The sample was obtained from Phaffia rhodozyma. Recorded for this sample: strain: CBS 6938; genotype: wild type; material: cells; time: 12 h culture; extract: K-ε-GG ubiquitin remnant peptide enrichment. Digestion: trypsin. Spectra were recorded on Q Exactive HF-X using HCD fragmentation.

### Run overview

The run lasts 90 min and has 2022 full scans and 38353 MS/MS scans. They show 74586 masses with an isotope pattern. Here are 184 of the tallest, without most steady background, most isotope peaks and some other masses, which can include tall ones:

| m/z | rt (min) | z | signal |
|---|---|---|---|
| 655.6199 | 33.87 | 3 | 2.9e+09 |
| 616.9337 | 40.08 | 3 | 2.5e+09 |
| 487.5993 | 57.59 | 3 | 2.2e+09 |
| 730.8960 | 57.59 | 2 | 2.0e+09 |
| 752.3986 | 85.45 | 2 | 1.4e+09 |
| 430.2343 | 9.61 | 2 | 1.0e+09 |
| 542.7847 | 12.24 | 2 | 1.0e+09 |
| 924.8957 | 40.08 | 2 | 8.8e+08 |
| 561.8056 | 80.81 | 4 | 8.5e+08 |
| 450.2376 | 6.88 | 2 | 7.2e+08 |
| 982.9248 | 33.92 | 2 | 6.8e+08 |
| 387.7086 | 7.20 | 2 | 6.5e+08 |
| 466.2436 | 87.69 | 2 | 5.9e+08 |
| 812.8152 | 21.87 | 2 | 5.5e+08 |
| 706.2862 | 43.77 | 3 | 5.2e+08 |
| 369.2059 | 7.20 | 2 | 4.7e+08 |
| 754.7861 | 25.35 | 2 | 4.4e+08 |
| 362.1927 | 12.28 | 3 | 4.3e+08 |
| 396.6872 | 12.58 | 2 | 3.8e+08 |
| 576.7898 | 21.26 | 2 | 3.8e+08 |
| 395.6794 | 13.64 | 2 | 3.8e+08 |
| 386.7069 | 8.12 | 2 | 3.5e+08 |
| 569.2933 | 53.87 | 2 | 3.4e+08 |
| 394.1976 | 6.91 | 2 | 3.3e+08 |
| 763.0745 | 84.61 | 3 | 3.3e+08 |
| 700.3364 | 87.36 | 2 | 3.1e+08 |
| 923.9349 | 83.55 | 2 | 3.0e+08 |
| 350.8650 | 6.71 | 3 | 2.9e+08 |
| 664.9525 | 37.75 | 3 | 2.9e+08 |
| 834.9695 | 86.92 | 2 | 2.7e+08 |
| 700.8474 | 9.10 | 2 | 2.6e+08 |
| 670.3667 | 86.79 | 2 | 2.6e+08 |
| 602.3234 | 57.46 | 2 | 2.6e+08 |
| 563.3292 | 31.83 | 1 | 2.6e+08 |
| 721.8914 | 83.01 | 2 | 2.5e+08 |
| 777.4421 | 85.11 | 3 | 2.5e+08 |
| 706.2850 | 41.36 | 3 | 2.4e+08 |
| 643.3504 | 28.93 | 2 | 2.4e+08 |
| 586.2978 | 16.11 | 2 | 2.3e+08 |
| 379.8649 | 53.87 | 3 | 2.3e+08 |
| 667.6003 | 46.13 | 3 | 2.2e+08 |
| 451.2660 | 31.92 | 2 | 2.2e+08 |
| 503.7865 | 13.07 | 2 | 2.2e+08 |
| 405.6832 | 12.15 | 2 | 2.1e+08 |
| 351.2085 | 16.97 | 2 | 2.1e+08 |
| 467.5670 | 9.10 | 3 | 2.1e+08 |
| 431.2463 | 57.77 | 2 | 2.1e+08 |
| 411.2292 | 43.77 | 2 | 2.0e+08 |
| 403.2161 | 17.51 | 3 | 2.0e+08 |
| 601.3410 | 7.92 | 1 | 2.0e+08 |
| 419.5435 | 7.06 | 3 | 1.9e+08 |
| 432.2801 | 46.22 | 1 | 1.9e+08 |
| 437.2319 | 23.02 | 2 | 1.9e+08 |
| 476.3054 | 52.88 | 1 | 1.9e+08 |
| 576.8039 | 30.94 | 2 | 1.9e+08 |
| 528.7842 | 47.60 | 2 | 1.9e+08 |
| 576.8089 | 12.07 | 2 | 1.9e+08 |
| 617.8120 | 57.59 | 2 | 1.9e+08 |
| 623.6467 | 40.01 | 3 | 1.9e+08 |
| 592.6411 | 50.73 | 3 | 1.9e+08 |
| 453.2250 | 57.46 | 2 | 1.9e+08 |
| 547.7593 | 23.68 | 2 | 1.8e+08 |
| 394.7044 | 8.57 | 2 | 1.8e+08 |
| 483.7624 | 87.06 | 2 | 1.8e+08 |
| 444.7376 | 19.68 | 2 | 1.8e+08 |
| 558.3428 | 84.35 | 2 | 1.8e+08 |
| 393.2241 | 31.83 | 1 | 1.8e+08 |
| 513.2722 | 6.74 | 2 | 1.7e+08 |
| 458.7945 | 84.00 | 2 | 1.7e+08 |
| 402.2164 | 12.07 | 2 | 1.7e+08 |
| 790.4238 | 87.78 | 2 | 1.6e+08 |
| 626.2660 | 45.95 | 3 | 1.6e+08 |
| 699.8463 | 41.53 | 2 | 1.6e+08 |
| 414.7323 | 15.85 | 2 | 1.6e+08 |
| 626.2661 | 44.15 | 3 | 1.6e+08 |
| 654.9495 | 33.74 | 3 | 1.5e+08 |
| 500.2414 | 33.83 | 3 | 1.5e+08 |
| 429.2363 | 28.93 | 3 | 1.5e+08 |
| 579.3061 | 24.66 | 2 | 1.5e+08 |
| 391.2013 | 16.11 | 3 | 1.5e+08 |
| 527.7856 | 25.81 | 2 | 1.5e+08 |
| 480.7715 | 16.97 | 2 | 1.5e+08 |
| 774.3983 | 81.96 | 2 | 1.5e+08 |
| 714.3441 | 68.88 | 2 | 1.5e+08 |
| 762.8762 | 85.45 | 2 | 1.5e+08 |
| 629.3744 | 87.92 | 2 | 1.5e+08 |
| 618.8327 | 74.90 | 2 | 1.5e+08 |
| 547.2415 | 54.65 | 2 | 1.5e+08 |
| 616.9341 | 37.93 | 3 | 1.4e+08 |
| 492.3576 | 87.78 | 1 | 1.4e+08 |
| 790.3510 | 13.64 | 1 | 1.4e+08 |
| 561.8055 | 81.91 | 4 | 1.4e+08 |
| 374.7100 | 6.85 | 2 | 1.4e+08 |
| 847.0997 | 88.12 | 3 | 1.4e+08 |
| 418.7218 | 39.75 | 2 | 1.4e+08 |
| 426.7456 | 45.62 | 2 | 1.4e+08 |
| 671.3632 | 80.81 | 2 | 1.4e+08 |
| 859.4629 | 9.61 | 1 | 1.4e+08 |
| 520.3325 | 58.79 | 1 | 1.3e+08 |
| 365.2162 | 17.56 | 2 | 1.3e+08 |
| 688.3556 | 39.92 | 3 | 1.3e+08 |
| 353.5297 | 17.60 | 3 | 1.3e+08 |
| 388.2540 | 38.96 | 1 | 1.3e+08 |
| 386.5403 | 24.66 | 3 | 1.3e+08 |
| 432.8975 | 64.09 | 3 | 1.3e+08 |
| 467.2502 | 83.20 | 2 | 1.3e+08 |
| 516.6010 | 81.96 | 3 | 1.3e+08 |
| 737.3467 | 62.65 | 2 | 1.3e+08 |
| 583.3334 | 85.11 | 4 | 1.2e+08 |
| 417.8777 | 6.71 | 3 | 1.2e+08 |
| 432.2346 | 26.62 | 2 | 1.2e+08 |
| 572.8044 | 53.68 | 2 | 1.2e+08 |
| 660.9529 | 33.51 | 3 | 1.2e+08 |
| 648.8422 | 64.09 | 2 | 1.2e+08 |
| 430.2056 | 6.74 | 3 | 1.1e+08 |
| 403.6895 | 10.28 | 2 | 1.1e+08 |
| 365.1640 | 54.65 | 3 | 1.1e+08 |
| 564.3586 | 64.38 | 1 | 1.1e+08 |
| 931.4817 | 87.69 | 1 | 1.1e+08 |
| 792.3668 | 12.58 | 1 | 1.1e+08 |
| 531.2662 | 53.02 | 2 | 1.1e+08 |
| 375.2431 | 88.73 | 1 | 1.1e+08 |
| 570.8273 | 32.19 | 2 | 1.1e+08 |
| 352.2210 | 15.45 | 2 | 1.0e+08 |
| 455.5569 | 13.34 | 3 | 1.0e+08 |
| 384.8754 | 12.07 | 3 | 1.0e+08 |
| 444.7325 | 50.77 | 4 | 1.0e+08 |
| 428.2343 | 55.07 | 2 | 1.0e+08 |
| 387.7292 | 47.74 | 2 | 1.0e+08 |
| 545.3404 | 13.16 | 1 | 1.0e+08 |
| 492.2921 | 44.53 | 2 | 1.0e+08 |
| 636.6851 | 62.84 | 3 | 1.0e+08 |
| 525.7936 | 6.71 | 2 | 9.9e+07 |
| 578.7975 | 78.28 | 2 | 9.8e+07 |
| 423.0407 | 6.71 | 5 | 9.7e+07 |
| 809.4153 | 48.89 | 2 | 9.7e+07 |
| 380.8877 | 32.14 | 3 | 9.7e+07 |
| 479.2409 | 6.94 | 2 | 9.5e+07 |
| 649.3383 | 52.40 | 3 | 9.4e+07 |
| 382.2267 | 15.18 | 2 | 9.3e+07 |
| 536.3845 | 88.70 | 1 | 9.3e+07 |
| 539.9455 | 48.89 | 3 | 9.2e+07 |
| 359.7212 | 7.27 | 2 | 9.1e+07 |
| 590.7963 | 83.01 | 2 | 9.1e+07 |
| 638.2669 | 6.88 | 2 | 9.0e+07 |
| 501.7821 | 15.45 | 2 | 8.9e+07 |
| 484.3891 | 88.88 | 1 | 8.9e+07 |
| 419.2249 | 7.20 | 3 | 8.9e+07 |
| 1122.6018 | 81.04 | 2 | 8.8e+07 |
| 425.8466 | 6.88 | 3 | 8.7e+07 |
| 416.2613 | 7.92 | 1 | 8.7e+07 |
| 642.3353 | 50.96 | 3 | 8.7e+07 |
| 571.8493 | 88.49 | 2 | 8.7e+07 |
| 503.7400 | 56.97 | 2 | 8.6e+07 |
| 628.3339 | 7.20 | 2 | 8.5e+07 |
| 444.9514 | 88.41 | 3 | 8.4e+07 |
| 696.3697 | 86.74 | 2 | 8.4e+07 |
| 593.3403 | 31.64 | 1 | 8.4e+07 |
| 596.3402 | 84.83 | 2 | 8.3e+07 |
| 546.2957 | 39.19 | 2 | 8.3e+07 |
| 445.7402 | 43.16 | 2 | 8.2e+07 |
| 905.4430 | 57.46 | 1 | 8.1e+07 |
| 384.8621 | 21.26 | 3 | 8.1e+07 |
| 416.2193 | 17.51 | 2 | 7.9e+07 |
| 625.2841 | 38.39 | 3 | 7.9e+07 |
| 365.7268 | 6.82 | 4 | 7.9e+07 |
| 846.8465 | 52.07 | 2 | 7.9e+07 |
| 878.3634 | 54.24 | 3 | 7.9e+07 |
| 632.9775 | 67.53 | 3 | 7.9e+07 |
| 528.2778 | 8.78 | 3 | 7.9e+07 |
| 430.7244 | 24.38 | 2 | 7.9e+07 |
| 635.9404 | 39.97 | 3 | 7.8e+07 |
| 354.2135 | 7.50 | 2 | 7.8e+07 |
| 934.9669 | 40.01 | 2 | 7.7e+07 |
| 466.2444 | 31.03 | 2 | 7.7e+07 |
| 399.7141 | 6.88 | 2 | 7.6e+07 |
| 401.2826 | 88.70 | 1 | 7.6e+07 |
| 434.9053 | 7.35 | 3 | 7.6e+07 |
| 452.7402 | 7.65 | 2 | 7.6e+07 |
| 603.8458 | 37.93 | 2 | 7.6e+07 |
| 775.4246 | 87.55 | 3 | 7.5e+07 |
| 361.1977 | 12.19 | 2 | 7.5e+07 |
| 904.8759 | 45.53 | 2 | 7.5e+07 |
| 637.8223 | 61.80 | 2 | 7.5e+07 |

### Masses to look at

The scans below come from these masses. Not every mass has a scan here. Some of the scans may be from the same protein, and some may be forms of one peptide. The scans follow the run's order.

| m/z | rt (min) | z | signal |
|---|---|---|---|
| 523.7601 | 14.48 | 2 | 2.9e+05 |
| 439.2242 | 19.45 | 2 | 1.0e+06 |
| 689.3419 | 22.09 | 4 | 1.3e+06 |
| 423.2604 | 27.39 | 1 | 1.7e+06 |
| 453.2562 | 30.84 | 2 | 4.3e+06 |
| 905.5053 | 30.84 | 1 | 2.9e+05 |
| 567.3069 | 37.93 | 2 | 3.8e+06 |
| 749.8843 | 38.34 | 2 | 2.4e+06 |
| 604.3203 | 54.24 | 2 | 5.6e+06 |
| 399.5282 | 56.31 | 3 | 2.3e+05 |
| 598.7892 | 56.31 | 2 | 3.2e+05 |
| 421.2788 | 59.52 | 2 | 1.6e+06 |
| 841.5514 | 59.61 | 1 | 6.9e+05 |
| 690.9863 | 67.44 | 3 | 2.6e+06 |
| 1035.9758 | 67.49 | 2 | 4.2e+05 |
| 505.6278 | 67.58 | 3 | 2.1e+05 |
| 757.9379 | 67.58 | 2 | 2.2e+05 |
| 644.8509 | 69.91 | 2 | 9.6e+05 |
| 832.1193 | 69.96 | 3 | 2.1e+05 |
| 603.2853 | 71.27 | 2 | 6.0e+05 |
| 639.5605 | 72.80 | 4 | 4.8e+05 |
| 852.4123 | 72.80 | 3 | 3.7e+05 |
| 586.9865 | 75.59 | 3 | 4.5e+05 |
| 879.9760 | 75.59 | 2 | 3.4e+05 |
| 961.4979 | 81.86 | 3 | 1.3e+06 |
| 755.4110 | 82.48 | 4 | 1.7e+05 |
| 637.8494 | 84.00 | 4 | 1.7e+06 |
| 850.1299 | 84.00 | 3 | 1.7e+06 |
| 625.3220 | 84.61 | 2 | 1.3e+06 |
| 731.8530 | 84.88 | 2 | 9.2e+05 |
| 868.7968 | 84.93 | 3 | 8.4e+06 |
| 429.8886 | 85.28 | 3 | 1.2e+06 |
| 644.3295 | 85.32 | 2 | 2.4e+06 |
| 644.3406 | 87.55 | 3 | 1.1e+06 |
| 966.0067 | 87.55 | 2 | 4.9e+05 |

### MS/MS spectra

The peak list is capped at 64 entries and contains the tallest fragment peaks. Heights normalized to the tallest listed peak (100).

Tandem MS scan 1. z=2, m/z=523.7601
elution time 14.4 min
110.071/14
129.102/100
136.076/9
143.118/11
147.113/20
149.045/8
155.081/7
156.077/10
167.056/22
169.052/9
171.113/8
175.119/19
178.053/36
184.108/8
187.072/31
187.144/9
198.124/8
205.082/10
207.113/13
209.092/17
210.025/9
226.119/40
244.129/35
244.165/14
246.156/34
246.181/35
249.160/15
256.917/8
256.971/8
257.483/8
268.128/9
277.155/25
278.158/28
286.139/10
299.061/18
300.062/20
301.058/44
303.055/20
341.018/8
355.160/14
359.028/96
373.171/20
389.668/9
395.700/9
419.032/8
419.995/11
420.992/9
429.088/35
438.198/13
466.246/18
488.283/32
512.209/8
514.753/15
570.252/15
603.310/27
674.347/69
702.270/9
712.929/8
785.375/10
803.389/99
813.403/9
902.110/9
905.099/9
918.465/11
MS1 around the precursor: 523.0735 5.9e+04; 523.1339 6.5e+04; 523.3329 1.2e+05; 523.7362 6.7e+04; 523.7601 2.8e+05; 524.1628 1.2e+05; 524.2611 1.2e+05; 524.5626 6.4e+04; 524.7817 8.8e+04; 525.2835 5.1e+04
Interpreted peaks: y1 175.119, y2 246.156, y4 488.283, y5 603.310, y6 674.347, y7 803.389, y8(2+) 466.246, b2 244.129, b3 373.171, y7-H2O 785.375, b2-H2O 226.119, b3-H2O 355.160, precursor-H2O(2+) 514.753
Interpretation: DKEADLEAR 0.99

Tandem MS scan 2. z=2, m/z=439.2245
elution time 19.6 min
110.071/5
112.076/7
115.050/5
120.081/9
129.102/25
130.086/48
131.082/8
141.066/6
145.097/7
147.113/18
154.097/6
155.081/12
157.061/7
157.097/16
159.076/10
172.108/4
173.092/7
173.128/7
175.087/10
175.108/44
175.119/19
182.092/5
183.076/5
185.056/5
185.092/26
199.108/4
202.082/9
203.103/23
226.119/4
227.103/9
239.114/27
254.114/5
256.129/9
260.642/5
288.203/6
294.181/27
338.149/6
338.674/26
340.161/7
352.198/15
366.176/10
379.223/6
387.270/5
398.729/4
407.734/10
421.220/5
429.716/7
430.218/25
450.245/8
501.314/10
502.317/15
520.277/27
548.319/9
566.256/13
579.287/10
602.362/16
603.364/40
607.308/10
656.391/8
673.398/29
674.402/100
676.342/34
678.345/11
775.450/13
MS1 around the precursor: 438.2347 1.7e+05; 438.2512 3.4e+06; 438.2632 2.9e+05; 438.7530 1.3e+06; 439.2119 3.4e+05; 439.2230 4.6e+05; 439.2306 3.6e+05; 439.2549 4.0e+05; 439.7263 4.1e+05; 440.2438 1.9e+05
Interpreted peaks: y1 147.113, y2 294.181, y4 520.277, y4(2+) 260.642, y5 607.308, y6 678.345, y1-H2O 129.102, y1-NH3 130.086, b2-H2O 182.092, b2-NH3 183.076, b3-NH3 254.114, b4-H2O 340.161, b6-H2O 566.256, a2 172.108, precursor-H2O(2+) 430.218, int(ASP) 256.129, immonium F 120.081
Interpretation: QAASPEFK 0.99

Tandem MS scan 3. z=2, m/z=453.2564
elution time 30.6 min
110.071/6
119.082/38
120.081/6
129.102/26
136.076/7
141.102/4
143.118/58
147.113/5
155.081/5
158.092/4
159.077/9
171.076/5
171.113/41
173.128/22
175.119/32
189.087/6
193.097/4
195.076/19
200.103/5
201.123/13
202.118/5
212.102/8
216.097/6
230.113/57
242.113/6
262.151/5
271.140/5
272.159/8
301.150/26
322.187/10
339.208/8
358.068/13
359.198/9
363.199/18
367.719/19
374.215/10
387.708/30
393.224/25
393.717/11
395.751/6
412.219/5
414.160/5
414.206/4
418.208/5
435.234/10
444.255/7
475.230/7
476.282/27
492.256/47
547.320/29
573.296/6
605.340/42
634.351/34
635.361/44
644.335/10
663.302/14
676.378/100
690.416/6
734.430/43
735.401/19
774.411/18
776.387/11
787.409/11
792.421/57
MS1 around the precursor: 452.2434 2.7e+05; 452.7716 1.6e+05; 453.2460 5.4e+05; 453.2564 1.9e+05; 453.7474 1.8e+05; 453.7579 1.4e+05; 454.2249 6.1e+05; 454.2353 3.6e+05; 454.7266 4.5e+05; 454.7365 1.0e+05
Interpreted peaks: y1 175.119, y2 262.151, y3 363.199, y4 476.282, y5 547.320, y6 634.351, y7 735.401, y8 792.421, b2 171.113, b3 272.159, y1-NH3 158.092, y8-H2O 774.411, y8-H2O(2+) 387.708, b5-H2O 412.219, a2 143.118, precursor-H2O(2+) 444.255
Interpretation: IGTSALTSR 0.99

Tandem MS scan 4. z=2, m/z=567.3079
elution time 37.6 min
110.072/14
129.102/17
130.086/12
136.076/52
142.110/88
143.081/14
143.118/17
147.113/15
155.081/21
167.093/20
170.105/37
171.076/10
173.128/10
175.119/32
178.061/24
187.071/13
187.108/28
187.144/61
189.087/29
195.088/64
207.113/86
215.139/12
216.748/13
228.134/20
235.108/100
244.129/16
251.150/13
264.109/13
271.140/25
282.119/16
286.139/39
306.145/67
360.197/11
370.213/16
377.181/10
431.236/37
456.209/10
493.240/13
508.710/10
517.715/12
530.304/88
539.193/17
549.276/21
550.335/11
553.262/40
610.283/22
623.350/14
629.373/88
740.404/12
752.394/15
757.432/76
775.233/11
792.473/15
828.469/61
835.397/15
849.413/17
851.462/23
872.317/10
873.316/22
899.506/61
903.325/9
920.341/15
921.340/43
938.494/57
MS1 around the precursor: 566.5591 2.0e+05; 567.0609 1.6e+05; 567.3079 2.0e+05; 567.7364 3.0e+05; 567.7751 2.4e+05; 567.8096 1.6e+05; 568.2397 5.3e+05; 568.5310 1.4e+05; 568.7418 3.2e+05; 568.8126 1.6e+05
Interpreted peaks: y1 175.119, y3 360.197, y4 431.236, y5 530.304, y6 629.373, y7 757.432, y8 828.469, y9 899.506, b2 235.108, b3 306.145, b4 377.181, y7-NH3 740.404, a2 207.113, int(AA) 143.081, int(QV) 228.134, int(AAQ) 271.140, immonium Y 136.076
Interpretation: AYAAQVVANAR 0.99

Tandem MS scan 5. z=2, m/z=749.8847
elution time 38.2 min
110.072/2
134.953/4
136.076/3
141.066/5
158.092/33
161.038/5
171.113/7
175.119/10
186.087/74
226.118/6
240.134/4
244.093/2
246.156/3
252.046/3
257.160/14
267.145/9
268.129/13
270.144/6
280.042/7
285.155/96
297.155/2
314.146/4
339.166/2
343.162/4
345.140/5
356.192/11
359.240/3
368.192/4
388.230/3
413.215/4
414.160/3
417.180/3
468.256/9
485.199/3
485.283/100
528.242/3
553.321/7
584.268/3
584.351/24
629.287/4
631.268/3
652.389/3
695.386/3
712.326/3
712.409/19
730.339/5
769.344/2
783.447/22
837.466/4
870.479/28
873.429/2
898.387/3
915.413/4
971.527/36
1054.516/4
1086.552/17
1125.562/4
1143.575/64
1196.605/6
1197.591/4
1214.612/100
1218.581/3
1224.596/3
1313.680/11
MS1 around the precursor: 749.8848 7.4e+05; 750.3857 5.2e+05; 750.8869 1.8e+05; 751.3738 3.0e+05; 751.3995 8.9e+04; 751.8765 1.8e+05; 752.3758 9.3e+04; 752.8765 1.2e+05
Interpreted peaks: y1 175.119, y4 388.230, y5 485.283, y6 584.351, y7 712.409, y8 783.447, y9 870.479, y10 971.527, y11 1086.552, y12 1143.575, y13 1214.612, y14 1313.680, b2 186.087, b3 285.155, b4 356.192, b5 413.215, b6 528.242, b7 629.287, b10 915.413, y5-NH3 468.256, y7-NH3 695.386, y12-H2O 1125.562, y13-H2O 1196.605, y13-NH3 1197.591, b3-H2O 267.145, b3-NH3 268.129, b4-NH3 339.166, b9-H2O 769.344, b10-NH3 898.387, a2 158.092, a3 257.160, int(AV) 171.113, int(AGD) 244.093, int(VAGD) 343.162, int(AGDT) 345.140
Interpretation: NAVAGDTSAQVPGGVR 0.99

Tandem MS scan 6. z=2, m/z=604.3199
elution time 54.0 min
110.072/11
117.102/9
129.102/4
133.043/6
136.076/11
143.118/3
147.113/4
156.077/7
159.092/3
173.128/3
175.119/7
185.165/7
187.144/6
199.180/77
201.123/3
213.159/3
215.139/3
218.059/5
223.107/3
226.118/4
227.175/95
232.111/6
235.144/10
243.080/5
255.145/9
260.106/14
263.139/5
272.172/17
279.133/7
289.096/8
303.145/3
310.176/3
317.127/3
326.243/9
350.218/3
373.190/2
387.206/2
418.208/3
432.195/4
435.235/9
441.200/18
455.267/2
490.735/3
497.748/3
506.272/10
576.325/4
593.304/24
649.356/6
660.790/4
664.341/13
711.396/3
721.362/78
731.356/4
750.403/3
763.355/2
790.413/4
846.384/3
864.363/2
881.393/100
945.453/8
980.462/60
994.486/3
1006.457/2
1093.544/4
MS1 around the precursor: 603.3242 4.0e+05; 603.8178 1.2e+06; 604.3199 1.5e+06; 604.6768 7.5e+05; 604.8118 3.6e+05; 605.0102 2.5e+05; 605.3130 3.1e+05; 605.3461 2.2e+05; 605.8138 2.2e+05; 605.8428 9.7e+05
Interpreted peaks: y1 175.119, y2 272.172, y3 435.235, y4 506.272, y5 593.304, y6 664.341, y7 721.362, y8 881.393, y8(2+) 441.200, y9 980.462, y9(2+) 490.735, y10 1093.544, b2 227.175, b3 326.243, y2-NH3 255.145, y3-NH3 418.208, y8-NH3 864.363, y8-H2O(2+) 432.195, a2 199.180, int(LV-CO) 185.165, int(LV) 213.159, int(C(cam)G) 218.059, int(VC(cam)-CO) 232.111, int(VC(cam)) 260.106, int(C(cam)GA) 289.096, int(VC(cam)G) 317.127, int(LVC(cam)) 373.190, immonium C(cam) 133.043, immonium Y 136.076
Interpretation: LLVC(cam)GASAYPR selected as M+1 0.99

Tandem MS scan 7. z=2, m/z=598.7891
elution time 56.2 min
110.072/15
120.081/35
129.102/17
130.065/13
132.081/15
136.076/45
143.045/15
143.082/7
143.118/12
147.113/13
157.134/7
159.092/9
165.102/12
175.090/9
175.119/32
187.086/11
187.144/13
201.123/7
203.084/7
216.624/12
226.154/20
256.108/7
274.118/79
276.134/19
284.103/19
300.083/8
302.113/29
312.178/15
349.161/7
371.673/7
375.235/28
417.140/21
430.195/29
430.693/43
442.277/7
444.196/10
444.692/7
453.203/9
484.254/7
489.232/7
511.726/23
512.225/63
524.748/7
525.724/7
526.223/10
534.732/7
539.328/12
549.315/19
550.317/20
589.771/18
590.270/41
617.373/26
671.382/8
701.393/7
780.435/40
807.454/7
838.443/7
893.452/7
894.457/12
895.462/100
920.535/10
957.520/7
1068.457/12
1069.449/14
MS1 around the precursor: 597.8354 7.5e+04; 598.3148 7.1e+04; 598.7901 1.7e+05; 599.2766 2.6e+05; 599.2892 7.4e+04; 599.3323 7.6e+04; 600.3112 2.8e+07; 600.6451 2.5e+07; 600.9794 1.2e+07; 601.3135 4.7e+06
Interpreted peaks: y1 175.119, y3 375.235, y4 617.373, y5 780.435, y6 895.462, b2 302.113, b3 417.140, b2-H2O 284.103, a2 274.118, precursor-NH3(2+) 590.270, int(SL) 201.123, immonium Y 136.076, immonium W 159.092
Interpretation: DWDYK(gg)SLR 0.99

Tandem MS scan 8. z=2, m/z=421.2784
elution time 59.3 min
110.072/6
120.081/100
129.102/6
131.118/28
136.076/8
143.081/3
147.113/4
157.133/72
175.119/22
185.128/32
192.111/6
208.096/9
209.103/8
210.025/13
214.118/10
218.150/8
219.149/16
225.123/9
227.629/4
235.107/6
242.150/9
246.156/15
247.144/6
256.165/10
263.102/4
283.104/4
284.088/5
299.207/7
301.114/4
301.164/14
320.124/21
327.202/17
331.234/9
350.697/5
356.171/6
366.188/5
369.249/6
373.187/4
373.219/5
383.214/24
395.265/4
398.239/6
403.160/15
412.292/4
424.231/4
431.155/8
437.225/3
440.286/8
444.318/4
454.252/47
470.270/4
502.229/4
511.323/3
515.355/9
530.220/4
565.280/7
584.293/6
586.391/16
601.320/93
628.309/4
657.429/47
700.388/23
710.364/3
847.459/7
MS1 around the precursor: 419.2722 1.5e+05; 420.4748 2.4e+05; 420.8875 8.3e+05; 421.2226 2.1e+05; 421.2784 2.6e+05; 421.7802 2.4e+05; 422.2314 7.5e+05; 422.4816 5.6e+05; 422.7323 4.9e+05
Interpreted peaks: y1 147.113, y2 218.150, y3 331.234, y4 444.318, y5 515.355, y6 586.391, y7 657.429, b2 185.128, b3 256.165, b4 327.202, b5 398.239, b6 511.323, y1-H2O 129.102, a2 157.133, a4 299.207, int(AAA) 214.118, int(AALL) 369.249
Interpretation: ALAAALLAK 0.99
Likely interfering peptide: LQGDFVFAHAR, 3+, precursor 420.89. Ions: y1 175.119, b2 242.150, y2 246.156, y3 383.214, y4 454.252, y5 601.320, y6 700.388, y7 847.459

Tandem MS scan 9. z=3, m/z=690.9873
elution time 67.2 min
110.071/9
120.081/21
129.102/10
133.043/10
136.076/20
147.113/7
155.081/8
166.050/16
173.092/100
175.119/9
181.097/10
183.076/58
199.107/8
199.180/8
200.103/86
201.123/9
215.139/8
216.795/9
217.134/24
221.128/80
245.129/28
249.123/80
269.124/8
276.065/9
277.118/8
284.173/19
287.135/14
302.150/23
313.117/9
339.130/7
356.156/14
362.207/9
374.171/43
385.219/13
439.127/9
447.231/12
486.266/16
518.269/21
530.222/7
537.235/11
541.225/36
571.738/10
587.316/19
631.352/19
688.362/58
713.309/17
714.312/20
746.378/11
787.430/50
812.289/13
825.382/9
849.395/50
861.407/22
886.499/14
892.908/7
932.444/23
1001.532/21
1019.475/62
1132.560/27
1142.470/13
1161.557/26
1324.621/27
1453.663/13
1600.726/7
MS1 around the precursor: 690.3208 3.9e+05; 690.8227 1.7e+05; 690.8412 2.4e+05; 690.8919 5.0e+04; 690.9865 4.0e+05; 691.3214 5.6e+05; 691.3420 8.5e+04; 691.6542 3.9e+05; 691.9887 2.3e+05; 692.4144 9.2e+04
Interpreted peaks: y1 147.113, y2 284.173, y3 385.219, y4 486.266, y5 587.316, y6 688.362, y7 787.430, y8 886.499, y9 1001.532, y10 1161.557, y11 1324.621, y12 1453.663, y13 1600.726, y14(2+) 849.395, y15(2+) 892.908, b2 200.103, b3 287.135, b4 374.171, y1-H2O 129.102, b2-NH3 183.076, b3-H2O 269.124, b4-H2O 356.156, int(VT) 201.123, int(PF-CO) 217.134, int(PF) 245.129, int(C(cam)D) 276.065, int(FE) 277.118, int(YC(cam)D) 439.127, int(PFEY) 537.235, int(PFEYC(cam)D) 812.289, immonium H 110.071, immonium F 120.081, immonium C(cam) 133.043, immonium Y 136.076
Interpretation: AQSSPFEYC(cam)DVVTTTTHK 0.99
Likely interfering peptide: TFLSADDIASANR, 2+, precursor 690.84. Ions: y1 175.119, b2 249.123, b3 362.207, y4 447.231, y5 518.269, y6 631.352, y7 746.378, y8 861.407, y9 932.444, y10 1019.475, y11 1132.560

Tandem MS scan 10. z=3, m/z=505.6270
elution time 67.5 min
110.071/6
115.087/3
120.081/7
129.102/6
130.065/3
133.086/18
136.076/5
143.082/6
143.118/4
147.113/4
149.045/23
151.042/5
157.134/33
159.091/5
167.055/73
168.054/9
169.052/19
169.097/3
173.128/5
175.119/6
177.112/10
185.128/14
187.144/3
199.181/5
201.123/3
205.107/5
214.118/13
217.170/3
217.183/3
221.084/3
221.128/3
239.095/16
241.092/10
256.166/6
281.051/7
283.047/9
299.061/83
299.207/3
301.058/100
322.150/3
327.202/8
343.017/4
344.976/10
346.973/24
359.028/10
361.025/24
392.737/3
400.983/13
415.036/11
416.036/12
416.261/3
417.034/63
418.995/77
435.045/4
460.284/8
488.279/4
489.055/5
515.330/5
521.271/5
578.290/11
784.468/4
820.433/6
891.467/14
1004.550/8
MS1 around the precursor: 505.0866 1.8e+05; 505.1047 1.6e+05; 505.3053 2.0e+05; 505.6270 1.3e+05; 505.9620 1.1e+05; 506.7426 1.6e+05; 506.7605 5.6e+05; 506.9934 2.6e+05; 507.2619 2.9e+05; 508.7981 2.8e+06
Against scan 8, this peptide measures about 673.32 Da heavier. The peaks in common include scan 8's b2, b3, b4 and y1. Moved by the same mass: scan 8's y2 to 891.467 (y7 here), y3 to 1004.550 (y8 here).
Interpreted peaks: y1 147.113, y4 521.271, y5 578.290, y6 820.433, y7 891.467, y8 1004.550, b2 185.128, b3 256.166, b4 327.202, y1-H2O 129.102, b9-H2O(2+) 460.284, a2 157.134, a4 299.207, immonium Y 136.076
Interpretation: ALAAALLAK(gg)GPNYK 0.90

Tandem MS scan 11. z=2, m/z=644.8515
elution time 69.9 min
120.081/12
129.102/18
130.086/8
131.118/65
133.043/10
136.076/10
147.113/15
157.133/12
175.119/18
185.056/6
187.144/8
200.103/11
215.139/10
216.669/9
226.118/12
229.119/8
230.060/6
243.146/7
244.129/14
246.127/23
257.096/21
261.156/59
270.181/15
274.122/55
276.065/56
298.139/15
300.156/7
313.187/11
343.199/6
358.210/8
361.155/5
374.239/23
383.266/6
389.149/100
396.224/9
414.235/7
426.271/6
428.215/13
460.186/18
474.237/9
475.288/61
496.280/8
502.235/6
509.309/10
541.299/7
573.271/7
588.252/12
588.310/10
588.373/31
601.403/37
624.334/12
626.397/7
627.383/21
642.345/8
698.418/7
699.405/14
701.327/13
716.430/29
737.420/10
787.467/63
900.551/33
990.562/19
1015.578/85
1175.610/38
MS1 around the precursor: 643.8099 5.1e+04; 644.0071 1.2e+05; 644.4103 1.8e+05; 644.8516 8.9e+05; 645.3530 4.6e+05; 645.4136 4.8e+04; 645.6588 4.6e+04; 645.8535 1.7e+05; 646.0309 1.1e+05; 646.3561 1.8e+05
Interpreted peaks: y1 147.113, y2 261.156, y3 374.239, y4 475.288, y5 588.373, y6 716.430, y7 787.467, y8 900.551, y9 1015.578, y10 1175.610, y10(2+) 588.310, b2 274.122, b3 389.149, b4 502.235, b5 573.271, b6 701.327, y1-H2O 129.102, y1-NH3 130.086, y2-H2O 243.146, y2-NH3 244.129, y6-H2O 698.418, y6-NH3 699.405, a2 246.127, a3 361.155, a4 474.237, int(IT-CO) 187.144, int(AQ) 200.103, int(IT) 215.139, int(DL) 229.119, int(C(cam)D) 276.065, int(DLA) 300.156, int(LAQ) 313.187, int(QIT) 343.199, int(AQIT) 414.235, int(LAQI) 426.271, int(DLAQ) 428.215, int(C(cam)DLA) 460.186, immonium C(cam) 133.043
Interpretation: IC(cam)DLAQITINK 0.99

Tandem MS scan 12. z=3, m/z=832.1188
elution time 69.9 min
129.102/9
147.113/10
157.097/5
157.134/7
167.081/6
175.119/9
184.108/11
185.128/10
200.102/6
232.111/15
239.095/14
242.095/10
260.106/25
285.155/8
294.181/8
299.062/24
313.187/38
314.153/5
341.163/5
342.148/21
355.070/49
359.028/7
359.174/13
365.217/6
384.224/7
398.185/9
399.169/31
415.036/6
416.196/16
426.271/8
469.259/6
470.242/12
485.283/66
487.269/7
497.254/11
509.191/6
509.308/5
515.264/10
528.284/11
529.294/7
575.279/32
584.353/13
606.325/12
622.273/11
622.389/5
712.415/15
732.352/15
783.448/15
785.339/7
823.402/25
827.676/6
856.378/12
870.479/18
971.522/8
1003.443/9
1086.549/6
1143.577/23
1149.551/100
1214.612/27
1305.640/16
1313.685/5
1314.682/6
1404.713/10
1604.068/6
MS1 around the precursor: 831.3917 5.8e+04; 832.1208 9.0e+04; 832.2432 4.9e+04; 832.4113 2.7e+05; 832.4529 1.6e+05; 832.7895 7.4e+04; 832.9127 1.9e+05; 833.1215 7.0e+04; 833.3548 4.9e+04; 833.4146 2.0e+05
Against scan 5, the neutral mass is about 995.58 Da heavier. The peaks in common include scan 5's y7, y8, y9, y10, y11, y12, y13 and y14.
Interpreted peaks: y1 175.119, y5 485.283, y6 584.353, y7 712.415, y8 783.448, y9 870.479, y10 971.522, y11 1086.549, y12 1143.577, y13 1214.612, y14 1313.685, b2 185.128, b3 313.187, b4 426.271, b5-H2O 509.308, b6-H2O 622.389, a2 157.134, int(NAV) 285.155, y14 isotope 1314.682
Interpretation: LAQITINK(gg)NAVAGDTSAQVPGGVR 0.99

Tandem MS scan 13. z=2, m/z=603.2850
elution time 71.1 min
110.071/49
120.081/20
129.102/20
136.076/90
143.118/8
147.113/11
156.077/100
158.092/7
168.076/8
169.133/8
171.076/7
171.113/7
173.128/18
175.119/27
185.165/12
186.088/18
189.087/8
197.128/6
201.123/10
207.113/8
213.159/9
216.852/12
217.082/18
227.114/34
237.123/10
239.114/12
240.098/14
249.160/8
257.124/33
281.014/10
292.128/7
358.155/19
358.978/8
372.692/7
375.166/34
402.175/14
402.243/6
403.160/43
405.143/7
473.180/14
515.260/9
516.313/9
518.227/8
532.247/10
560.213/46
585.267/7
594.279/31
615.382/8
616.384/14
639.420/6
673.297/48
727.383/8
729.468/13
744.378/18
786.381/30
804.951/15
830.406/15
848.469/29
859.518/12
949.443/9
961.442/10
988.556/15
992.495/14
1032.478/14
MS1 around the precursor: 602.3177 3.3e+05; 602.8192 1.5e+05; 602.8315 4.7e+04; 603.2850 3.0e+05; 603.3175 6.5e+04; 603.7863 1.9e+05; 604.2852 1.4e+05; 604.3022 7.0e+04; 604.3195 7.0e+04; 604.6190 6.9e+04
Interpreted peaks: y1 156.077, y2 227.114, y3 358.155, y4 473.180, y5 560.213, y6 673.297, y7 786.381, y8 949.443, b2 186.088, b3 257.124, b2-H2O 168.076, b3-H2O 239.114, b3-NH3 240.098, b4-H2O 402.175, b4-NH3 403.160, b5-H2O 515.260, b8-H2O 830.406, b9-H2O 961.442, b10-H2O 1032.478, a2 158.092, precursor-H2O(2+) 594.279, int(LS-CO) 173.128, int(LS) 201.123, int(GAY) 292.128, int(SDMA) 405.143, immonium H 110.071, immonium Y 136.076
Interpretation: QGAYLLSDMAH 0.99

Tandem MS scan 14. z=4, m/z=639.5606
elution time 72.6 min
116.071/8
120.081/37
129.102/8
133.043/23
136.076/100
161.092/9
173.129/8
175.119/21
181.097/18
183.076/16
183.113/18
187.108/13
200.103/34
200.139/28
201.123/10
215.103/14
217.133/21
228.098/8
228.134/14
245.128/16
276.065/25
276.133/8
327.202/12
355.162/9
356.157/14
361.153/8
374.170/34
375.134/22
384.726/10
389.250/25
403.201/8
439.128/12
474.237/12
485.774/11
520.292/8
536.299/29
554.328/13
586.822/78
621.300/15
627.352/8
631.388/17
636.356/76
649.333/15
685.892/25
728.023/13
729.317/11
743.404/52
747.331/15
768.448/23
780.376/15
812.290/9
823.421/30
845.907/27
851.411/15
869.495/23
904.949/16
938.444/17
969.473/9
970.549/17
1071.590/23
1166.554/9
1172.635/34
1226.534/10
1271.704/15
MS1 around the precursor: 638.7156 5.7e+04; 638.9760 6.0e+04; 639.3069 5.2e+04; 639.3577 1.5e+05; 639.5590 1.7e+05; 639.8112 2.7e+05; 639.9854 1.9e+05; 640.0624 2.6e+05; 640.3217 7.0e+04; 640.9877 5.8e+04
Relative to scan 9, this peptide measures about 484.27 Da heavier. Recurring here: scan 9's b2 and b4. Moved by the same mass: that scan's y1 to 631.388 (y4 here), y2 to 768.448 (y5 here), y3 to 869.495 (y6 here), y4 to 970.549 (y7 here), y5 to 1071.590 (y8 here).
Interpreted peaks: y1 175.119, y3 389.250, y4 631.388, y5 768.448, y5(2+) 384.726, y6 869.495, y7 970.549, y7(2+) 485.774, y8 1071.590, y8(2+) 536.299, y9 1172.635, y9(2+) 586.822, y10 1271.704, y10(2+) 636.356, y11(2+) 685.892, y12(2+) 743.404, y13(2+) 823.421, y14(2+) 904.949, y15(2+) 969.473, y17(3+) 728.023, b2 200.103, b4 374.170, b7 747.331, y10-H2O(2+) 627.352, b2-NH3 183.076, b4-H2O 356.157, b7-H2O 729.317, int(VT-CO) 173.129, int(VT-H2O) 183.113, int(DV-CO) 187.108, int(VT) 201.123, int(DV) 215.103, int(PF-CO) 217.133, int(PF) 245.128, int(C(cam)D) 276.065, int(C(cam)DV) 375.134, int(YC(cam)D) 439.128, int(PFEYC(cam)D) 812.290, immonium F 120.081, immonium C(cam) 133.043, immonium Y 136.076
Interpretation: AQSSPFEYC(cam)DVVTTTTHK(gg)TLR 0.99

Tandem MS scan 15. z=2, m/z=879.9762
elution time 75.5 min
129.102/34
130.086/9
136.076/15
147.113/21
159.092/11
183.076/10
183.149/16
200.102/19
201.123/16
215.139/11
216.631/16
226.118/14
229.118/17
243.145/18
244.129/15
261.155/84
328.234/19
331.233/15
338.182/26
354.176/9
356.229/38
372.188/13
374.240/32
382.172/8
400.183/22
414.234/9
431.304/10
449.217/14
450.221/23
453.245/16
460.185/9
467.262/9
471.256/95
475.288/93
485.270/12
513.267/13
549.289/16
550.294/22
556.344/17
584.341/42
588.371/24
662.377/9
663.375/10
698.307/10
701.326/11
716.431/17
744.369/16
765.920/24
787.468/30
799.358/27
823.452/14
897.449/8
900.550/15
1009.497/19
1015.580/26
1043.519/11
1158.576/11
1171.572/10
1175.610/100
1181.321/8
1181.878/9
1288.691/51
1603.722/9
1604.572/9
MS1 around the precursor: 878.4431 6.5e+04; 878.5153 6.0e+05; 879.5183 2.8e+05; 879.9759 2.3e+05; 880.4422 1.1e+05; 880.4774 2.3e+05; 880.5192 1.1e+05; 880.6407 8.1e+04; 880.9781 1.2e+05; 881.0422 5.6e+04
Relative to scan 11, this peptide measures about 470.25 Da heavier. Shared peaks include scan 11's y3, y4, y5, y6, y7, y8, y9 and y10. Moved by the same mass: scan 11's b2 to 744.369 (b5 here), b5 to 1043.519 (b8 here), b6 to 1171.572 (b9 here).
Interpreted peaks: y1 147.113, y2 261.155, y3 374.240, y4 475.288, y5 588.371, y6 716.431, y7 787.468, y8 900.550, y9 1015.580, y10 1175.610, y11 1288.691, y12(2+) 765.920, b2 229.118, b3 471.256, b4 584.341, b5 744.369, b8 1043.519, b9 1171.572, y1-H2O 129.102, y1-NH3 130.086, y2-H2O 243.145, y2-NH3 244.129, y3-H2O 356.229, y10-NH3 1158.576, b3-H2O 453.245, a2 201.123, a4 556.344, int(AQ) 200.102, int(IT) 215.139, int(EK(gg)-H2O) 354.176, int(EK(gg)) 372.188, int(AQIT) 414.234, int(C(cam)DLA) 460.185, int(EK(gg)I-H2O) 467.262, int(EK(gg)I) 485.270
Interpretation: VEK(gg)IC(cam)DLAQITINK 0.99

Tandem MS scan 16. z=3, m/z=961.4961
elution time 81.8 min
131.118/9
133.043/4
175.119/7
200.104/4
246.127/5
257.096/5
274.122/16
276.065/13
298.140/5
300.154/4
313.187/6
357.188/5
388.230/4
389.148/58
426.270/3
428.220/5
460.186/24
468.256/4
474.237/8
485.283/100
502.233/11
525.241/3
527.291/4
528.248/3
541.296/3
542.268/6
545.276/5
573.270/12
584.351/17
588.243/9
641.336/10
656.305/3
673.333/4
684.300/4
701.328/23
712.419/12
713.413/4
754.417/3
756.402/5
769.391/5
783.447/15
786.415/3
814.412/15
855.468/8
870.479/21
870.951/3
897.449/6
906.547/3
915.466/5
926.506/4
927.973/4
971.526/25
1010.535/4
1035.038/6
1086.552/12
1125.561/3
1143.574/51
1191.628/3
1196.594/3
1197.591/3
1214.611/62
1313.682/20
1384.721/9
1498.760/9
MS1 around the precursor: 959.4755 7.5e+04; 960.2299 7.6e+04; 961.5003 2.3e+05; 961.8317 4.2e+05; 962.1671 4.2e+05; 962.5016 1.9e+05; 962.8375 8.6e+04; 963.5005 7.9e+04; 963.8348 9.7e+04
Relative to scan 12, the neutral mass is about 388.13 Da heavier. Shared peaks include scan 12's y6, y8, y9, y10, y11, y12, y13 and y14. Moved by the same mass: scan 12's b2 to 573.270 (b5 here), b3 to 701.328 (b6 here), b4 to 814.412 (b7 here).
Interpreted peaks: y1 175.119, y4 388.230, y5 485.283, y6 584.351, y8 783.447, y9 870.479, y10 971.526, y11 1086.552, y12 1143.574, y13 1214.611, y14 1313.682, y17(2+) 870.951, y18(2+) 927.973, y20(2+) 1035.038, b2 274.122, b3 389.148, b4 502.233, b5 573.270, b6 701.328, b7 814.412, b8 915.466, b11 1384.721, b12 1498.760, y5-NH3 468.256, y13-H2O 1196.594, y13-NH3 1197.591, b6-NH3 684.300, b8-H2O 897.449, b9-H2O 1010.535, b10-NH3 1125.561, a2 246.127, a4 474.237, a5 545.276, a6 673.333, a7 786.415, int(AQ) 200.104, int(C(cam)D) 276.065, int(DLA) 300.154, int(LAQ) 313.187, int(NK(gg)) 357.188, int(LAQI) 426.270, int(C(cam)DLA) 460.186, int(K(gg)NAV) 527.291, int(NK(gg)NA) 542.268, immonium C(cam) 133.043
Interpretation: IC(cam)DLAQITINK(gg)NAVAGDTSAQVPGGVR 0.99

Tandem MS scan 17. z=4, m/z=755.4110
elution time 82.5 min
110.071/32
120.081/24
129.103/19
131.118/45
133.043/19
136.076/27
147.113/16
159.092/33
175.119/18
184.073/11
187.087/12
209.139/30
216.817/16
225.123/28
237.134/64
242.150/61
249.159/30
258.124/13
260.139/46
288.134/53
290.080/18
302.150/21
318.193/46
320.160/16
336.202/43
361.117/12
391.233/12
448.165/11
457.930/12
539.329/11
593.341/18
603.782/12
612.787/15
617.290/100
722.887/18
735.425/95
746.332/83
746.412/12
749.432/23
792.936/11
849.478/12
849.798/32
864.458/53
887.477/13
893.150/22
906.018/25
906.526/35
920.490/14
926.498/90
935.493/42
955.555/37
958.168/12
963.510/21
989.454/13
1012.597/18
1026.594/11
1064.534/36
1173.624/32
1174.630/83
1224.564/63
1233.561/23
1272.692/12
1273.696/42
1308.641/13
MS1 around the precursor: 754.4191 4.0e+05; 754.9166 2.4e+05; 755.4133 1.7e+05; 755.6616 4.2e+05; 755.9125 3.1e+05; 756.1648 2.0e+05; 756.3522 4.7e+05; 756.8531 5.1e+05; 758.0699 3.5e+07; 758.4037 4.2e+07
Interpreted peaks: y1 147.113, y13(2+) 735.425, y14(2+) 792.936, y15(2+) 849.478, y16(2+) 906.018, y17(2+) 955.555, y23(3+) 849.798, y25(3+) 926.498, b2 242.150, b26(3+) 958.168, y1-H2O 129.103, b2-NH3 225.123, immonium H 110.071, y16(2+) isotope 906.526
Interpretation: LQTEGTDNHLVLLDLRPAGLTGSK(gg)VEK 0.85 / something unlisted 0.15

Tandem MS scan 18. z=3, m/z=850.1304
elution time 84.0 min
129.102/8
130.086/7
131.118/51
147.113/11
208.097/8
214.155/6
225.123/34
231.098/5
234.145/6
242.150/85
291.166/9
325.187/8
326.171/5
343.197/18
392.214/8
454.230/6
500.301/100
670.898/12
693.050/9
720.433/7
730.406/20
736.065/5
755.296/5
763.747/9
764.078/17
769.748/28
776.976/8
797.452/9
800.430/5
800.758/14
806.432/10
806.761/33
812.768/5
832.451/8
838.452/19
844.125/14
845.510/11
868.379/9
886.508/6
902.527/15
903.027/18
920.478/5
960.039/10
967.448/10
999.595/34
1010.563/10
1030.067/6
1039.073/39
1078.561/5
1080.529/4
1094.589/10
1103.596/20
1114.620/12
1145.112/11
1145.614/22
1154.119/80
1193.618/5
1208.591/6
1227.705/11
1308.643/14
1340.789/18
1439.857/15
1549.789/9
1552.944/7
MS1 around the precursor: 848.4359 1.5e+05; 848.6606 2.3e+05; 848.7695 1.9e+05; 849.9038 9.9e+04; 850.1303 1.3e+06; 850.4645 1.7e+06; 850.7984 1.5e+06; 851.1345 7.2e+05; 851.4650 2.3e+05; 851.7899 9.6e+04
Compared with scan 17, this peptide measures about 470.25 Da lighter. Recurring here: scan 17's b2 and y1. Shifted by that mass, divided by the ion's charge: scan 17's y13(2+) to 500.301 (y10(2+) here), y16(2+) to 670.898 (y13(2+) here), y17(2+) to 720.433 (y14(2+) here), y25(3+) to 769.748 (y22(3+) here).
Interpreted peaks: y1 147.113, y2 234.145, y3 291.166, y4 392.214, y8 730.406, y9 886.508, y10 999.595, y10(2+) 500.301, y11 1114.620, y12 1227.705, y13 1340.789, y13(2+) 670.898, y14 1439.857, y14(2+) 720.433, y15 1552.944, y15(2+) 776.976, y16(2+) 845.510, y17(2+) 902.527, y18(2+) 960.039, y19(2+) 1010.563, y20(2+) 1039.073, y21(2+) 1103.596, y21(3+) 736.065, y22(2+) 1154.119, y22(3+) 769.748, b2 242.150, b3 343.197, b11 1208.591, b14 1549.789, y1-H2O 129.102, y1-NH3 130.086, y20-H2O(2+) 1030.067, y21-H2O(2+) 1094.589, y22-H2O(2+) 1145.112, y22-NH3(2+) 1145.614, b2-NH3 225.123, b3-H2O 325.187, b3-NH3 326.171, b4-H2O 454.230, a2 214.155, precursor-H2O(3+) 844.125, int(TE) 231.098, y17(2+) isotope 903.027
Interpretation: LQTEGTDNHLVLLDLRPAGLTGSK 0.99

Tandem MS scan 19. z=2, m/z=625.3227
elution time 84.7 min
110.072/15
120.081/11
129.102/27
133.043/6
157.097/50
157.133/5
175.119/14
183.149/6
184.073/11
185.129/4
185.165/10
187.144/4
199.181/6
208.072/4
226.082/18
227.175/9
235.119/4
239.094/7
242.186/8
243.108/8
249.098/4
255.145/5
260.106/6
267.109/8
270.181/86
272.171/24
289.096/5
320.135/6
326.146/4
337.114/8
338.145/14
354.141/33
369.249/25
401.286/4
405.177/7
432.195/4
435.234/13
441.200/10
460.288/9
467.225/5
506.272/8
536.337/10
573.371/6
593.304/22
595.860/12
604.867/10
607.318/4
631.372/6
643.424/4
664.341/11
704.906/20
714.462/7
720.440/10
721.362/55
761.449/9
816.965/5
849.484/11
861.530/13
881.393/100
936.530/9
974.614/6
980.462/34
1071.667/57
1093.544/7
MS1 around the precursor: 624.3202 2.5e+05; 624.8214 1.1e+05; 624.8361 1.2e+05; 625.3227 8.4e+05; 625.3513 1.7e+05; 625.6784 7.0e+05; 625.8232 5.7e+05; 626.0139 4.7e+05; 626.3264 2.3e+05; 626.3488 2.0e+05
Interpreted peaks: y1 175.119, y2 272.171, y3 435.234, y4 506.272, y5 593.304, y6 664.341, y7 721.362, y8 881.393, y8(2+) 441.200, y9 980.462, y10 1093.544, b1 157.097, b2 270.181, b3 369.249, y2-NH3 255.145, y8-H2O(2+) 432.195, a1 129.102, a2 242.186, int(VC(cam)) 260.106, int(C(cam)GA) 289.096, immonium C(cam) 133.043
Interpretation: (carb)-LLVC(cam)GASAYPR 0.90

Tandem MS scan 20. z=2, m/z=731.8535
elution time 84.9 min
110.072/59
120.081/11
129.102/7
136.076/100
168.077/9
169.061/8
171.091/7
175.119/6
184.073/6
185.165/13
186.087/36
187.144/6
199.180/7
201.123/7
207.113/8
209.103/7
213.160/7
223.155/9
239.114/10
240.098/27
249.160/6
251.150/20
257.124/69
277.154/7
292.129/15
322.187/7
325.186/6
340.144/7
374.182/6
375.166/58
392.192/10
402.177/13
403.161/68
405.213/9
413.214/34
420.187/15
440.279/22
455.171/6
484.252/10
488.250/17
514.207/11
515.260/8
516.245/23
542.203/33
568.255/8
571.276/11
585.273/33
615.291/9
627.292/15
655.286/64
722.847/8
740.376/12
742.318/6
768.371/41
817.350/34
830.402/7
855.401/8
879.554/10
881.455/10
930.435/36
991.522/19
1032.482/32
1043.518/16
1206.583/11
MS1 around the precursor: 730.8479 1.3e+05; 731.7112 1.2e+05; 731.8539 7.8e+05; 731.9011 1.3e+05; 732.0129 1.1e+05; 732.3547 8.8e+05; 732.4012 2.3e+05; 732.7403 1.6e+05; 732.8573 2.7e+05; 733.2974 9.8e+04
Relative to scan 13, this peptide measures about 257.14 Da heavier. The peaks in common include that scan's b2 and b3. Moved by the same mass: that scan's y1 to 413.214 (y4 here), y2 to 484.252 (y5 here), y3 to 615.291 (y6 here), y5 to 817.350 (y8 here), y6 to 930.435 (y9 here).
Interpreted peaks: y4 413.214, y5 484.252, y6 615.291, y8 817.350, y9 930.435, y10 1043.518, y11 1206.583, b2 186.087, b3 257.124, b4 420.187, b2-H2O 168.077, b2-NH3 169.061, b3-H2O 239.114, b3-NH3 240.098, b4-H2O 402.177, b4-NH3 403.161, b5-H2O 515.260, b5-NH3 516.245, b8-H2O 830.402, b10-H2O 1032.482, b11-H2O(2+) 585.273, a4 392.192, precursor-H2O(2+) 722.847, int(LS) 201.123, int(AH) 209.103, int(HI-CO) 223.155, int(YL-CO) 249.160, int(HI) 251.150, int(YL) 277.154, int(GAY) 292.129, int(AHI) 322.187, int(MAH) 340.144, int(GAYL) 405.213, int(DMAH) 455.171, immonium H 110.072, immonium Y 136.076
Interpretation: QGAYLLSDMAHISG 0.99

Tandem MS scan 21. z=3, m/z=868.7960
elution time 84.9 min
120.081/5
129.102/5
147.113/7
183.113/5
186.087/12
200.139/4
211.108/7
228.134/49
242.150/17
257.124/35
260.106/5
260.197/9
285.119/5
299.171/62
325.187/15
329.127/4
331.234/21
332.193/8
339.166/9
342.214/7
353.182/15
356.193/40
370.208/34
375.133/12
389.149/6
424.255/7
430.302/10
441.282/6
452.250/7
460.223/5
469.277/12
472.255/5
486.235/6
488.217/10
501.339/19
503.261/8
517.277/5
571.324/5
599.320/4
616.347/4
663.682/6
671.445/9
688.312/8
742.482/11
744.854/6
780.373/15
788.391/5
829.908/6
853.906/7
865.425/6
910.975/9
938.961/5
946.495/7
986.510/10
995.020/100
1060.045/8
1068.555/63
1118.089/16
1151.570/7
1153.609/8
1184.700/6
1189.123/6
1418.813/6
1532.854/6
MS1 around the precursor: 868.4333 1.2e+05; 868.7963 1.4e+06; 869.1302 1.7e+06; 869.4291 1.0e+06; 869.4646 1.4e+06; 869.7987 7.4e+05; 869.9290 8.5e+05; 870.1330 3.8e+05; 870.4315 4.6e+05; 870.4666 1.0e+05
Interpreted peaks: y1 147.113, y2 260.197, y3 331.234, y4 430.302, y5 501.339, y7 671.445, y8 742.482, y12 1184.700, y14 1418.813, y16 1532.854, y18(2+) 910.975, y19(2+) 946.495, y20(2+) 995.020, y21(2+) 1068.555, y22(2+) 1118.089, y23(2+) 1153.609, y24(2+) 1189.123, b2 228.134, b3 299.171, b4 370.208, b5 469.277, b6 616.347, y1-H2O 129.102, y20-NH3(2+) 986.510, y21-NH3(2+) 1060.045, b2-NH3 211.108, b4-NH3 353.182, b5-NH3 452.250, b6-NH3 599.320, a2 200.139, a4 342.214, a5 441.282, int(NA) 186.087, int(AAV) 242.150, int(NAA) 257.124, int(PAC(cam)) 329.127, int(NAAV) 356.193, immonium F 120.081
Interpretation: INAAVFPAC(cam)QGGPHNNTIAGIAVALK 0.98

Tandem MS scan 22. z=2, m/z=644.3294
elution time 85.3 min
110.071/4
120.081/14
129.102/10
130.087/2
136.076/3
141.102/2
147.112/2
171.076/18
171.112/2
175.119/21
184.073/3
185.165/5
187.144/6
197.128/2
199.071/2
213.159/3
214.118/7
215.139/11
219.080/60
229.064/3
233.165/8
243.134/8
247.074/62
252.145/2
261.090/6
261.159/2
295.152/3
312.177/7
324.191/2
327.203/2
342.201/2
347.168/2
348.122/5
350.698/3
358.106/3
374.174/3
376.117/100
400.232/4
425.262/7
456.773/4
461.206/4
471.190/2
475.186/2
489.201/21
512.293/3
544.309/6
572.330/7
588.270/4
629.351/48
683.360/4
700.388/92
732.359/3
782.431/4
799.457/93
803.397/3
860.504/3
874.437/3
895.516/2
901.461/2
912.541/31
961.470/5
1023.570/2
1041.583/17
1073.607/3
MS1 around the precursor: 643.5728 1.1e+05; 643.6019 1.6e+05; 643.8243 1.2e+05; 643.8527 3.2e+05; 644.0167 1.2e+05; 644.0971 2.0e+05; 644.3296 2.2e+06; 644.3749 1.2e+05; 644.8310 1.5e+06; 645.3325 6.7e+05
Interpreted peaks: y1 175.119, y2 312.177, y3 425.262, y4 572.330, y5 629.351, y6 700.388, y6(2+) 350.698, y7 799.457, y7(2+) 400.232, y8 912.541, y8(2+) 456.773, y9 1041.583, b2 247.074, b3 376.117, b4 489.201, b5 588.270, y2-NH3 295.152, y6-NH3 683.360, y7-NH3 782.431, y8-NH3 895.516, y9-H2O 1023.570, y9-H2O(2+) 512.293, b2-H2O 229.064, b3-H2O 358.106, b4-H2O 471.190, a2 219.080, a3 348.122, a4 461.206, int(VA) 171.112, int(IV-CO) 185.165, int(IV) 213.159, int(EI-CO) 215.139, int(FL-CO) 233.165, int(EI) 243.134, int(ME) 261.090, int(FL) 261.159, int(EIV-H2O) 324.191, int(EIV) 342.201, int(MEI) 374.174, immonium H 110.071, immonium F 120.081
Interpretation: DMEIVAGFLHR 0.99

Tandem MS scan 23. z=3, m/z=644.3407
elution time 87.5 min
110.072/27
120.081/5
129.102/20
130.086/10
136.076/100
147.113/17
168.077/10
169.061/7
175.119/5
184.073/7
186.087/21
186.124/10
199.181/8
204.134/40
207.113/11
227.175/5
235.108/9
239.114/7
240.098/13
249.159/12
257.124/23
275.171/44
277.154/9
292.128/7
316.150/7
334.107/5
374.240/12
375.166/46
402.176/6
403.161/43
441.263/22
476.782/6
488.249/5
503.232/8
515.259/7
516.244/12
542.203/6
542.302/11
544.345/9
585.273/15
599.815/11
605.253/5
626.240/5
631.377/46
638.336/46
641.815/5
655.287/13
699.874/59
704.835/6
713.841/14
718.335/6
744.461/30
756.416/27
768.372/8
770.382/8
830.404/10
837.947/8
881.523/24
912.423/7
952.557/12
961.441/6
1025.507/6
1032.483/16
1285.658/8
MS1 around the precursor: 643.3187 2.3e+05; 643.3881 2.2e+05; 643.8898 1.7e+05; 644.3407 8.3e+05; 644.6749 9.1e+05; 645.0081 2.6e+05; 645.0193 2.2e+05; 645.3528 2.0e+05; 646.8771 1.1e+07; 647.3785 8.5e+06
Against scan 20, this peptide measures about 468.31 Da heavier. The peaks in common include scan 20's b2 and b3. Shifted by that mass: that scan's y4 to 881.523 (y9 here), y5 to 952.557 (y10 here), y8 to 1285.658 (y13 here).
Interpreted peaks: y1 147.113, y2 204.134, y3 275.171, y4 374.240, y6 544.345, y7 631.377, y8 744.461, y9 881.523, y9(2+) 441.263, y10 952.557, y10(2+) 476.782, y11(2+) 542.302, y12(2+) 599.815, y13 1285.658, y14(2+) 699.874, y15(2+) 756.416, y16(2+) 837.947, b2 186.087, b3 257.124, y1-H2O 129.102, y1-NH3 130.086, y2-H2O 186.124, b2-H2O 168.077, b2-NH3 169.061, b3-H2O 239.114, b3-NH3 240.098, b4-H2O 402.176, b4-NH3 403.161, b5-H2O 515.259, b5-NH3 516.244, b8-H2O 830.404, b9-H2O 961.441, b10-H2O 1032.483, b11-H2O(2+) 585.273, b12-H2O(2+) 641.815, b14-H2O(2+) 713.841, b15-H2O(2+) 770.382, precursor-H2O(3+) 638.336, int(LL-CO) 199.181, int(AY-CO) 207.113, int(LL) 227.175, int(AY) 235.108, int(YL-CO) 249.159, int(YL) 277.154, int(GAY) 292.128, int(LSD) 316.150, int(SDM) 334.107, immonium H 110.072, immonium Y 136.076
Interpretation: QGAYLLSDMAHISGLVAGK 0.99

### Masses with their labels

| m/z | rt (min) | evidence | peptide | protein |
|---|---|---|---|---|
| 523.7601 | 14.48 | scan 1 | DKEADLEAR | Serine hydroxymethyltransferase (A0A0F7SJC7) |
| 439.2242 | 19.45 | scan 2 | QAASPEFK | Serine hydroxymethyltransferase (A0A0F7SJC7) |
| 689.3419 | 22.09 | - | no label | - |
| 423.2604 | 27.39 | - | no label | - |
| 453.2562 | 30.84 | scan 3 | IGTSALTSR | Serine hydroxymethyltransferase (A0A0F7SJC7) |
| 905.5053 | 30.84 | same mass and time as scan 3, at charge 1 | IGTSALTSR | Serine hydroxymethyltransferase (A0A0F7SJC7) |
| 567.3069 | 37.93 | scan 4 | AYAAQVVANAR | Serine hydroxymethyltransferase (A0A0F7SJC7) |
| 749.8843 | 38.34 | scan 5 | NAVAGDTSAQVPGGVR | Serine hydroxymethyltransferase (A0A0F7SJC7) |
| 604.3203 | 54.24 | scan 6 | LLVC(cam)GASAYPR selected as M+1 | Serine hydroxymethyltransferase (A0A0F7SJC7) |
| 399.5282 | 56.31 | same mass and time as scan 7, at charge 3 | DWDYK(gg)SLR | Serine hydroxymethyltransferase (A0A0F7SJC7) |
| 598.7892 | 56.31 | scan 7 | DWDYK(gg)SLR | Serine hydroxymethyltransferase (A0A0F7SJC7) |
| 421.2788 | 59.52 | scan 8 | ALAAALLAK | Serine hydroxymethyltransferase (A0A0F7SJC7) |
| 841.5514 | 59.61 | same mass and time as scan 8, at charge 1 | ALAAALLAK | Serine hydroxymethyltransferase (A0A0F7SJC7) |
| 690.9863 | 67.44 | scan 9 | AQSSPFEYC(cam)DVVTTTTHK | Serine hydroxymethyltransferase (A0A0F7SJC7) |
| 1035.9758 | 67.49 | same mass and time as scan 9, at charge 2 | AQSSPFEYC(cam)DVVTTTTHK | Serine hydroxymethyltransferase (A0A0F7SJC7) |
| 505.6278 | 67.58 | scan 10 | ALAAALLAK(gg)GPNYK | Serine hydroxymethyltransferase (A0A0F7SJC7) |
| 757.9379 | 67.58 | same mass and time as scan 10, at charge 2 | ALAAALLAK(gg)GPNYK | Serine hydroxymethyltransferase (A0A0F7SJC7) |
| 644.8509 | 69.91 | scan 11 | IC(cam)DLAQITINK | Serine hydroxymethyltransferase (A0A0F7SJC7) |
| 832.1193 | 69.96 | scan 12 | LAQITINK(gg)NAVAGDTSAQVPGGVR | Serine hydroxymethyltransferase (A0A0F7SJC7) |
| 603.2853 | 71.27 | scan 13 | QGAYLLSDMAH | Serine hydroxymethyltransferase (A0A0F7SJC7) |
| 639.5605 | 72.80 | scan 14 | AQSSPFEYC(cam)DVVTTTTHK(gg)TLR | Serine hydroxymethyltransferase (A0A0F7SJC7) |
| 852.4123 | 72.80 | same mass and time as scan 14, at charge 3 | AQSSPFEYC(cam)DVVTTTTHK(gg)TLR | Serine hydroxymethyltransferase (A0A0F7SJC7) |
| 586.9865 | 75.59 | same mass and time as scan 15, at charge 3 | VEK(gg)IC(cam)DLAQITINK | Serine hydroxymethyltransferase (A0A0F7SJC7) |
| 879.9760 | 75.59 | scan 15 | VEK(gg)IC(cam)DLAQITINK | Serine hydroxymethyltransferase (A0A0F7SJC7) |
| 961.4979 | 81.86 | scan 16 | IC(cam)DLAQITINK(gg)NAVAGDTSAQVPGGVR | Serine hydroxymethyltransferase (A0A0F7SJC7) |
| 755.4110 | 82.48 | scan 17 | LQTEGTDNHLVLLDLRPAGLTGSK(gg)VEK | Serine hydroxymethyltransferase (A0A0F7SJC7) |
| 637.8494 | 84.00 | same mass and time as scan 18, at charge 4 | LQTEGTDNHLVLLDLRPAGLTGSK | Serine hydroxymethyltransferase (A0A0F7SJC7) |
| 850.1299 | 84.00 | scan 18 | LQTEGTDNHLVLLDLRPAGLTGSK | Serine hydroxymethyltransferase (A0A0F7SJC7) |
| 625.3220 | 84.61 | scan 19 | (carb)-LLVC(cam)GASAYPR | Serine hydroxymethyltransferase (A0A0F7SJC7) |
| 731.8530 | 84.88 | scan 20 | QGAYLLSDMAHISG | Serine hydroxymethyltransferase (A0A0F7SJC7) |
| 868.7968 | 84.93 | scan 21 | INAAVFPAC(cam)QGGPHNNTIAGIAVALK | Serine hydroxymethyltransferase (A0A0F7SJC7) |
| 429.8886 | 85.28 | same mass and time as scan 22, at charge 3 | DMEIVAGFLHR | Serine hydroxymethyltransferase (A0A0F7SJC7) |
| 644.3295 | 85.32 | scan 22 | DMEIVAGFLHR | Serine hydroxymethyltransferase (A0A0F7SJC7) |
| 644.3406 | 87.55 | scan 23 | QGAYLLSDMAHISGLVAGK | Serine hydroxymethyltransferase (A0A0F7SJC7) |
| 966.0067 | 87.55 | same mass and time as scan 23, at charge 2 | QGAYLLSDMAHISGLVAGK | Serine hydroxymethyltransferase (A0A0F7SJC7) |

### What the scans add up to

- Scans 1, 2, 3, 4, 5, 6, 7, 8, 9, 10, 11, 12, 13, 14, 15, 16, 17, 18, 19, 20, 21, 22 and 23: 22 peptides of Serine hydroxymethyltransferase (A0A0F7SJC7, Phaffia rhodozyma). These scans cover residues 222-240, 246-285, 297-427 and 433-443 of its 507 residues.